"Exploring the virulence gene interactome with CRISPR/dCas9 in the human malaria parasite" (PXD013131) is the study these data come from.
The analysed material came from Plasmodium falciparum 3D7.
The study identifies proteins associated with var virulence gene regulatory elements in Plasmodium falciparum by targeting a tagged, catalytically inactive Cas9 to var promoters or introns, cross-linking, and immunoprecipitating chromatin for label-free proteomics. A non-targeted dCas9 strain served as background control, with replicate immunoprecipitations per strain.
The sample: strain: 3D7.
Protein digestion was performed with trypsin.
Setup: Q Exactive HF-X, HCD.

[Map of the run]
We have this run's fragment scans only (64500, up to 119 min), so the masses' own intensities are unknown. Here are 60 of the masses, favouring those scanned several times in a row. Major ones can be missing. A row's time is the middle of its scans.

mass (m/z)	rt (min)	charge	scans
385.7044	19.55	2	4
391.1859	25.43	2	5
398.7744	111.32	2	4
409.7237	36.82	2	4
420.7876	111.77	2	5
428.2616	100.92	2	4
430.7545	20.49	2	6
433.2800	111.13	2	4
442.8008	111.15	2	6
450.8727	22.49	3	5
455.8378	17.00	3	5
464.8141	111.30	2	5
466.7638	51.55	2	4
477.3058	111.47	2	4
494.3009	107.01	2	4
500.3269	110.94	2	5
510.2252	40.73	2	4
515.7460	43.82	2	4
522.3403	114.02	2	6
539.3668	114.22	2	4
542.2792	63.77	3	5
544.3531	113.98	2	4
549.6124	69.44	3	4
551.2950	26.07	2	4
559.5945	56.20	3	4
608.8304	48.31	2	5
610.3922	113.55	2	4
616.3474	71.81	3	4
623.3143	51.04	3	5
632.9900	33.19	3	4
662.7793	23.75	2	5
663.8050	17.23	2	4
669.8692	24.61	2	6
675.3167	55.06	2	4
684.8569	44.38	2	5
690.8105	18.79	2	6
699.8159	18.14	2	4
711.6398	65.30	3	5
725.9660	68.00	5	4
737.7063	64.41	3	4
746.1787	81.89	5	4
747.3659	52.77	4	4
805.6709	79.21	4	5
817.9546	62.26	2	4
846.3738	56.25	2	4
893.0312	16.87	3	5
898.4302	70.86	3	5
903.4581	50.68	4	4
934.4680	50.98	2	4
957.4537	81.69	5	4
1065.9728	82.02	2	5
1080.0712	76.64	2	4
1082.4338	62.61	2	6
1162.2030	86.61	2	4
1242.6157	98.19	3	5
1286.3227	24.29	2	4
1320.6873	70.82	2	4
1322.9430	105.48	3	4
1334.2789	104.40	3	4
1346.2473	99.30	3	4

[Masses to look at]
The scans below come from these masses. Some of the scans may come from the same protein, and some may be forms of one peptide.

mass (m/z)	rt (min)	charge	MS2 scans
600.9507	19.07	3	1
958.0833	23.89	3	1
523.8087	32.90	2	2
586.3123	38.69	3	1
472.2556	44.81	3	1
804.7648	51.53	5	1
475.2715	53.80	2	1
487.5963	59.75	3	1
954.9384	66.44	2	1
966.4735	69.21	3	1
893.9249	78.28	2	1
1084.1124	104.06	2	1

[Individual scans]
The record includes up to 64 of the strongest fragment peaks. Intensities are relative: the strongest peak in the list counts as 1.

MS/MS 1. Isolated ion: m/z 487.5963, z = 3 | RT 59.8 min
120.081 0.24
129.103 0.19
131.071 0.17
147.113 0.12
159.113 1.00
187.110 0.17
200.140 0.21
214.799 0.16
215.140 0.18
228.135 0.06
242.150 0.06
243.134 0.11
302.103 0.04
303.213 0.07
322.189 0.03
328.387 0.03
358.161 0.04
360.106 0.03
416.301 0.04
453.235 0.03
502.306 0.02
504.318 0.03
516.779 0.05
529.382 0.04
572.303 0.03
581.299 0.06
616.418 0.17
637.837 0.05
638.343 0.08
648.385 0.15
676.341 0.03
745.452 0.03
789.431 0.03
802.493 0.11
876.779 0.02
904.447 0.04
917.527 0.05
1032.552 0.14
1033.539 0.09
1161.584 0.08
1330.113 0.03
Proposed sequence: SVIEDDWSLIRK
Assignment confidence: confident
Alternative assignments: none
Source protein: GYF domain-containing protein (PF3D7_0604500, C6KSP3)
Ions assigned: 159.113 a2; 200.140 y3-NH3^2; 129.103 y1-H2O; 215.140 internal-IE-CO; 616.418 y5; 187.110 b2; 1032.552 y8; 147.113 y1; 802.493 y6; 243.134 internal-IE; 1161.584 y9; 638.343 y10^2 iso1; 303.213 y2; 581.299 y9^2; 637.837 y10^2; 917.527 y7; 516.779 y8^2; 529.382 y4; 358.161 internal-IED; 416.301 y3; 572.303 y9-H2O^2; 360.106 internal-EDD

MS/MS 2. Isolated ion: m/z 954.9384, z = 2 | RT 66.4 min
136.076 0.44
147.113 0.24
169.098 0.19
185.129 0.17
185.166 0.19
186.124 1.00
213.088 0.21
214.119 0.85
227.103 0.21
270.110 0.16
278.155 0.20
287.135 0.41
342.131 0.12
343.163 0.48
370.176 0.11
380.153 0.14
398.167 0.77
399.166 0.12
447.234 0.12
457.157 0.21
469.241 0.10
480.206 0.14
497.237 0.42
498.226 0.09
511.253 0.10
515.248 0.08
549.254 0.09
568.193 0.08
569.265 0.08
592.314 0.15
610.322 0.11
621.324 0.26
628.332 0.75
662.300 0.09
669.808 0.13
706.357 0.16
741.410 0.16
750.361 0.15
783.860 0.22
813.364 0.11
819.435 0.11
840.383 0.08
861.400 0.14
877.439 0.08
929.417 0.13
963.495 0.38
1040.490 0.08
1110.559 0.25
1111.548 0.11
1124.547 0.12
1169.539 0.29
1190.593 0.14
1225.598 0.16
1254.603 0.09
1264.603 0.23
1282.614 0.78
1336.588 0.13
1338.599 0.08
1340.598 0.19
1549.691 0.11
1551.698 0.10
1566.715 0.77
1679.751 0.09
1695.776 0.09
Proposed sequence: NVEPEDDFGSLNSNIMK
Assignment confidence: confident
Alternative assignments: none
Source protein: GYF domain-containing protein (PF3D7_0604500, C6KSP3)
Ions assigned: 186.124 a2; 214.119 b2; 1566.715 y14; 343.163 b3; 963.495 y9; 1110.559 y10; 147.113 y1; 783.860 y14^2; 457.157 internal-PEDD; 278.155 y2; 1340.598 y12; 1225.598 y11; 706.357 y6; 592.314 y5; 342.131 internal-PED; 1549.691 y14-NH3; 819.435 y7; 1695.776 y15; 662.300 y12-NH3^2; 569.265 b5

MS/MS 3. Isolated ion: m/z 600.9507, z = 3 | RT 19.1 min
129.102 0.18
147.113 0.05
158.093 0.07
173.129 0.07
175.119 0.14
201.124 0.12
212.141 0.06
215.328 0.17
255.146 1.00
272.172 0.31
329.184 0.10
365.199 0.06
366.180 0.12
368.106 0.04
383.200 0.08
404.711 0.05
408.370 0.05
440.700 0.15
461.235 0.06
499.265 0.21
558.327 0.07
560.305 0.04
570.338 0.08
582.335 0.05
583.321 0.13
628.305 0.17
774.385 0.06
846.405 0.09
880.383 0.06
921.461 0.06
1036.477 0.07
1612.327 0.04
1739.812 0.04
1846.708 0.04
Proposed sequence: RLNDEHDFNNEKNR
Assignment confidence: probable
Alternative assignments: none
Source protein: GYF domain-containing protein (PF3D7_0604500, C6KSP3)
Ions assigned: 499.265 b4; 628.305 b5; 440.700 b7^2; 175.119 y1; 1036.477 y8; 158.093 y1-NH3; 774.385 y6; 880.383 b7; 461.235 y7^2; 921.461 y7

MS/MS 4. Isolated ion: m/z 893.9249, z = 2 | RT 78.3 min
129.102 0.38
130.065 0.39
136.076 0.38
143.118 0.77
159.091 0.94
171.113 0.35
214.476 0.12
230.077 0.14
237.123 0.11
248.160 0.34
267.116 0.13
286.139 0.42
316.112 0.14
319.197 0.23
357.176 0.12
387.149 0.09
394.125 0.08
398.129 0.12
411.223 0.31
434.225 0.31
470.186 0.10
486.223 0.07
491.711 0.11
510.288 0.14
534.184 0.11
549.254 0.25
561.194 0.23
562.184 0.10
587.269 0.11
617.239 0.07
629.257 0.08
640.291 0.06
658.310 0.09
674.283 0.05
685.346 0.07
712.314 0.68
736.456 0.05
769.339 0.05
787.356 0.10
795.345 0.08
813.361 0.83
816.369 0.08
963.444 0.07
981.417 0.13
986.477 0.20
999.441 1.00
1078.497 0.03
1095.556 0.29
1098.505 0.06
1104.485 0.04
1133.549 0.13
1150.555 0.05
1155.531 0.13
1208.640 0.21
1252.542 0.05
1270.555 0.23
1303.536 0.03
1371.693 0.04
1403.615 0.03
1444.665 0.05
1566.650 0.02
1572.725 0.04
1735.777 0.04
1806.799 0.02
Proposed sequence: EGDNYIDEDLLVYTK
Assignment confidence: confident
Alternative assignments: none
Source protein: GYF domain-containing protein (PF3D7_0604500, C6KSP3)
Ions assigned: 136.076 imm(Y); 129.102 y1-H2O; 248.160 y2; 411.223 y3; 1095.556 y9; 561.194 b5-H2O; 1208.640 y10; 510.288 y4; 398.129 b4-H2O; 674.283 b6-H2O; 736.456 y6; 1371.693 y11

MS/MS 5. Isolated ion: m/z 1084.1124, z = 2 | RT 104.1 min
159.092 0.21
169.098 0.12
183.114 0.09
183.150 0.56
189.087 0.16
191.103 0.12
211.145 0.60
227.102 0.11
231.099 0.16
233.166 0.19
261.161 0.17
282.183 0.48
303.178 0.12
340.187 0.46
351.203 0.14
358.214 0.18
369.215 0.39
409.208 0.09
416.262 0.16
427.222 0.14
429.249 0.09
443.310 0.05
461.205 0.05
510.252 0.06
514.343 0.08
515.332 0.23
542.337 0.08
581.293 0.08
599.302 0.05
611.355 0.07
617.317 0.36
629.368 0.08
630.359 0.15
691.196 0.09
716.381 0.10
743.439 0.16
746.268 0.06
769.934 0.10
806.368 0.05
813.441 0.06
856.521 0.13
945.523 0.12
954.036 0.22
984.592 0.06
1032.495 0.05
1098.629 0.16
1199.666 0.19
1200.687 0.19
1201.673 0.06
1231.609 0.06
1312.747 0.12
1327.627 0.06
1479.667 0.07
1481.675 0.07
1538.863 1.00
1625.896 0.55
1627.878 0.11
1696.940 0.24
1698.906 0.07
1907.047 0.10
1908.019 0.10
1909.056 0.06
Proposed sequence: IFPLASPELTNQILDVIQR
Assignment confidence: confident
Alternative assignments: none
Source protein: H/ACA ribonucleoprotein complex subunit 2 (PF3D7_1123900, Q8IIC4)
Ions assigned: 1538.863 y13; 211.145 internal-PL; 183.150 internal-PL-CO; 1625.896 y14; 282.183 internal-PLA; 340.187 internal-PEL; 369.215 internal-PLAS; 1696.940 y15; 515.332 y4; 954.036 y17^2; 1199.666 y10; 233.166 a2; 358.214 b3; 261.161 b2; 743.439 y6; 1098.629 y9; 416.262 y3; 630.359 y5; 427.222 internal-SPEL; 856.521 y7; 1312.747 y11; 945.523 y17-NH3^2; 303.178 y2; 227.102 internal-PE; 769.934 y13^2; 1907.047 y17; 429.249 internal-FPLA; 629.368 b6; 542.337 b5; 514.343 a5; 611.355 b6-H2O; 813.441 y14^2; 984.592 y8

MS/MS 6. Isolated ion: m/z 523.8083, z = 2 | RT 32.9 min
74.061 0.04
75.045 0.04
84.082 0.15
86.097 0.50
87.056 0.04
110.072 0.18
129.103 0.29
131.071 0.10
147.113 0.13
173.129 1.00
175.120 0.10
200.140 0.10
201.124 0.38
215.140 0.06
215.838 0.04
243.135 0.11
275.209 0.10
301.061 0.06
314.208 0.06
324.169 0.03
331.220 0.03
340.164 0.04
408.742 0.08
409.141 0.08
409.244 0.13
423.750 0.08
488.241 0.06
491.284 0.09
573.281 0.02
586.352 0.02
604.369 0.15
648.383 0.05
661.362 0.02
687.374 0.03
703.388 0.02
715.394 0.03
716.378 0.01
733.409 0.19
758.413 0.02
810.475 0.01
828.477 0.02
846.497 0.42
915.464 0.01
Proposed sequence: SILELSEKK
Assignment confidence: confident
Alternative assignments: none
Source protein: GYF domain-containing protein (PF3D7_0604500, C6KSP3)
Ions assigned: 173.129 a2; 86.097 imm(L/I); 846.497 y7; 201.124 b2; 129.103 y1-H2O; 733.409 y6; 604.369 y5; 84.082 imm(K-NH3); 147.113 y1; 243.135 internal-LE; 275.209 y2; 491.284 y4; 423.750 y7^2; 314.208 b3; 215.140 internal-LE-CO; 715.394 y6-H2O; 586.352 y5-H2O; 716.378 y6-NH3

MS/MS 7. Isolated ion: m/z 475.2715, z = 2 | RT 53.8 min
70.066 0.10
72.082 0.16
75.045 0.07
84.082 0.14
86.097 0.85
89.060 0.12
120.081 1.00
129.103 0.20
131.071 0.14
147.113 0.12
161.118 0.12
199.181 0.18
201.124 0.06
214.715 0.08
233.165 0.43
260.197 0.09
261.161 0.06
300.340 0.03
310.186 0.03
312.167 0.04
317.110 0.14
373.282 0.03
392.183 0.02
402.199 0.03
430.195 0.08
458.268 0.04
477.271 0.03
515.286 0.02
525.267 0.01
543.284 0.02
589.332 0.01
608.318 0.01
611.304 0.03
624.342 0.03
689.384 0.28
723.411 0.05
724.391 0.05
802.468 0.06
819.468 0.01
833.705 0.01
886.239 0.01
Proposed sequence: FLSNDILK
Assignment confidence: probable
Alternative assignments: none
Source protein: Transportin (PF3D7_0627700, C6KTB3)
Ions assigned: 120.081 imm(F); 86.097 imm(L/I); 233.165 a2; 689.384 y6; 129.103 y1-H2O; 317.110 internal-SND; 84.082 imm(K-NH3); 147.113 y1; 260.197 y2; 430.195 internal-LSND; 261.161 b2; 802.468 y7; 201.124 internal-LS; 373.282 y3

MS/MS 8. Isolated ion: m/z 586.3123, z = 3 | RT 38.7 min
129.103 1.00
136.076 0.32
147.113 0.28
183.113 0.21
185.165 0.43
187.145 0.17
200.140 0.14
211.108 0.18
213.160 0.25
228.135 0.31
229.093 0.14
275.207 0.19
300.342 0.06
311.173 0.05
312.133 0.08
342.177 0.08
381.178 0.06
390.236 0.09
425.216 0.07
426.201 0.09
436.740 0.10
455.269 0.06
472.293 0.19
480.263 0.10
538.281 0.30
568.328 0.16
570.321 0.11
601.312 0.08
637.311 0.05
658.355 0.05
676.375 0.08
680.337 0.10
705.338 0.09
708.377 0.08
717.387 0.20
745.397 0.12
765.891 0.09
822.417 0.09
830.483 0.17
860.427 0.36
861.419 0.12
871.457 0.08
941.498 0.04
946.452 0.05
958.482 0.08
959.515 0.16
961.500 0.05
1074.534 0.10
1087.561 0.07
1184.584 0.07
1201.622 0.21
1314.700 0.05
Proposed sequence: LNNTINQELNNVDKK
Assignment confidence: confident
Alternative assignments: none
Source protein: GYF domain-containing protein (PF3D7_0604500, C6KSP3)
Ions assigned: 129.103 y1-H2O; 228.135 b2; 147.113 y1; 1201.622 y10; 717.387 y6; 275.207 y2; 211.108 b2-NH3; 830.483 y7; 959.515 y8; 200.140 a2; 480.263 y8^2; 426.201 b4-NH3; 822.417 y14^2; 390.236 y3; 342.177 b3; 708.377 y12^2; 601.312 y10^2; 1087.561 y9; 425.216 b4-H2O; 1184.584 y10-NH3; 1314.700 y11; 941.498 y8-H2O

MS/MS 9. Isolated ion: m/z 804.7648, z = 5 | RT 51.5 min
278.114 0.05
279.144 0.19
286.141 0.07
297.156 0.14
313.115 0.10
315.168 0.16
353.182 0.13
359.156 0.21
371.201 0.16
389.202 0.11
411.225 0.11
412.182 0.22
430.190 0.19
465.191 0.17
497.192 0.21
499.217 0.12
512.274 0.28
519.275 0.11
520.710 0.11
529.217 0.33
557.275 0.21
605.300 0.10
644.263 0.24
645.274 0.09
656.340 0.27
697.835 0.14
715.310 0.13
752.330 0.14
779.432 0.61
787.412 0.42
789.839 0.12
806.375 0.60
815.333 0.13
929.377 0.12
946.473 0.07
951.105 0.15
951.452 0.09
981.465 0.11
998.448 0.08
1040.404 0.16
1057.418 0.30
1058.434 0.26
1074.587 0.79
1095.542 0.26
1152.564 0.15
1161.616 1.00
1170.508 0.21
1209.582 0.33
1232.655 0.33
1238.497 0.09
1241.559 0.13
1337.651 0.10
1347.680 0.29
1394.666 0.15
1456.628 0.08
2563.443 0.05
Proposed sequence: HMNNFGNNQLPYIQHMNNNESGAGGAGGPNDIVADHSK
Assignment confidence: probable
Alternative assignments: none
Source protein: GYF domain-containing protein (PF3D7_0604500, C6KSP3)
Ions assigned: 1209.582 y12; 529.217 b9^2; 1057.418 b9; 656.340 y6; 1095.542 y10; 644.263 b5; 557.275 y5; 497.192 b4; 1170.508 b10; 465.191 b8^2; 1040.404 b9-NH3; 371.201 y3; 1394.666 y15; 1152.564 y11; 697.835 y15^2; 815.333 b7; 929.377 b8; 520.710 b9-NH3^2; 981.465 y9-NH3; 1337.651 y14; 605.300 y12^2; 286.141 internal-VAD

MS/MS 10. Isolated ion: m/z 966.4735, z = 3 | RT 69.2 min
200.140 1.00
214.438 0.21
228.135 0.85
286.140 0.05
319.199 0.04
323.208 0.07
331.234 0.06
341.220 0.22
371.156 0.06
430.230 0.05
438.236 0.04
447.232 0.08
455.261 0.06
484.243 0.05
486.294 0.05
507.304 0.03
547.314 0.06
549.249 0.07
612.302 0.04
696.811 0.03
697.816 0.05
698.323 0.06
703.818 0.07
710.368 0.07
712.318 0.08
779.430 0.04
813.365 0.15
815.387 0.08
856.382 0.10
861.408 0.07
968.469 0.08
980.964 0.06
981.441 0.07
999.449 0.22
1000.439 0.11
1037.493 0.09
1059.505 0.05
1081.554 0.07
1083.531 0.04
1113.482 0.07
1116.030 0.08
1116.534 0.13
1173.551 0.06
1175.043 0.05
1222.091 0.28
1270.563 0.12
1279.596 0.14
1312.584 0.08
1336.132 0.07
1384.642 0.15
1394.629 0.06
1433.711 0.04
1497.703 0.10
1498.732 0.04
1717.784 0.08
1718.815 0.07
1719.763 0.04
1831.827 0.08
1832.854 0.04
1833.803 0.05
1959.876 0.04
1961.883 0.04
Proposed sequence: NIINPDGTLQNGYIMGDKNEYSELAK
Assignment confidence: confident
Alternative assignments: none
Source protein: Transportin (PF3D7_0627700, C6KTB3)
Ions assigned: 200.140 a2; 228.135 b2; 1222.091 y22^2; 341.220 b3; 1384.642 y12; 1116.534 y20^2 iso1; 1270.563 y23-NH3^2; 1497.703 y13; 1116.030 y20^2; 1831.827 y16; 1717.784 y15; 323.208 b3-H2O; 710.368 y6; 1081.554 y9; 547.314 y5; 1173.551 y21^2; 455.261 b4; 331.234 y3; 371.156 internal-PDGT; 484.243 internal-PDGTL; 438.236 b4-NH3; 1959.876 y17; 612.302 internal-PDGTLQ

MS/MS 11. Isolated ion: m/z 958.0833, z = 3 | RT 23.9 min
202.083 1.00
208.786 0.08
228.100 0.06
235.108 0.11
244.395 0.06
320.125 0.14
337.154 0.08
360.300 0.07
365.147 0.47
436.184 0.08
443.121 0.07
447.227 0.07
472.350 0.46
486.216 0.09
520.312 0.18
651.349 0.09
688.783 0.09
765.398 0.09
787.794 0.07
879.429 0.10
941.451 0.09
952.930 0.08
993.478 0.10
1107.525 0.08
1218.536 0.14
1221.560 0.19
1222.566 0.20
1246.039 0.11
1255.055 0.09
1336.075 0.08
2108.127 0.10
Proposed sequence: SNYATDNSNNNNNNLNNNNNMSGTKK with an M+1 precursor
Assignment confidence: probable
Alternative assignments: none
Source protein: GYF domain-containing protein (PF3D7_0604500, C6KSP3)
Ions assigned: 202.083 b2; 365.147 b3; 1222.566 y11 iso1; 1221.560 y11; 520.312 y5; 1218.536 y22^2; 235.108 internal-YA; 879.429 y8; 993.478 y9; 765.398 y7; 651.349 y6; 1107.525 y10; 436.184 b4; 337.154 a3; 952.930 y17^2

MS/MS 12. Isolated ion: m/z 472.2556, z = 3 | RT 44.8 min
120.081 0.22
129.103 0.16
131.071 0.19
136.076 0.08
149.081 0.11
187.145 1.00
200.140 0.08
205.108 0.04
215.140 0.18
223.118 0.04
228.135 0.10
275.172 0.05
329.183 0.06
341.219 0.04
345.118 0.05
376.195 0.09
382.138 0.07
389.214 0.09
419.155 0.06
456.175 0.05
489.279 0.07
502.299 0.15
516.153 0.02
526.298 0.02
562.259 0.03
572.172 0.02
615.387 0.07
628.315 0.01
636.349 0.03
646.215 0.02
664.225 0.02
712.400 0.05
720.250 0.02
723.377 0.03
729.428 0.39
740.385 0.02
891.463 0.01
Proposed sequence: KLFNSTSFISNR with an M+1 precursor
Assignment confidence: probable
Alternative assignments: none
Source protein: Transportin (PF3D7_0627700, C6KTB3)
Ions assigned: 120.081 imm(F); 376.195 y3; 489.279 y4; 636.349 y5; 723.377 y6

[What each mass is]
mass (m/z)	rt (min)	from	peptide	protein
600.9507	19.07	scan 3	RLNDEHDFNNEKNR	GYF domain-containing protein (C6KSP3)
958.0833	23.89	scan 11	SNYATDNSNNNNNNLNNNNNMSGTKK with an M+1 precursor	GYF domain-containing protein (C6KSP3)
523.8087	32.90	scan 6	SILELSEKK	GYF domain-containing protein (C6KSP3)
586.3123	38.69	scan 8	LNNTINQELNNVDKK	GYF domain-containing protein (C6KSP3)
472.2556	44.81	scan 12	KLFNSTSFISNR with an M+1 precursor	Transportin (C6KTB3)
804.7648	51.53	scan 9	HMNNFGNNQLPYIQHMNNNESGAGGAGGPNDIVADHSK	GYF domain-containing protein (C6KSP3)
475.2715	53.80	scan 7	FLSNDILK	Transportin (C6KTB3)
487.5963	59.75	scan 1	SVIEDDWSLIRK	GYF domain-containing protein (C6KSP3)
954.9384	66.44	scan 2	NVEPEDDFGSLNSNIMK	GYF domain-containing protein (C6KSP3)
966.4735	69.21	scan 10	NIINPDGTLQNGYIMGDKNEYSELAK	Transportin (C6KTB3)
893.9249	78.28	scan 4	EGDNYIDEDLLVYTK	GYF domain-containing protein (C6KSP3)
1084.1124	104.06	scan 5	IFPLASPELTNQILDVIQR	H/ACA ribonucleoprotein complex subunit 2 (Q8IIC4)

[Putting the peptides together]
- Scans 1, 2, 3, 4, 6, 8, 9 and 11: 8 peptides of GYF domain-containing protein (PF3D7_0604500, C6KSP3). These scans cover residues 100-114, 176-189, 297-322, 487-524, 847-858, 887-895, 1883-1899 and 2736-2750 of its 2874 residues.
- Scans 7, 10 and 12: 3 peptides of Transportin (PF3D7_0627700, C6KTB3). These scans cover residues 92-99, 788-799 and 900-925 of its 1147 residues.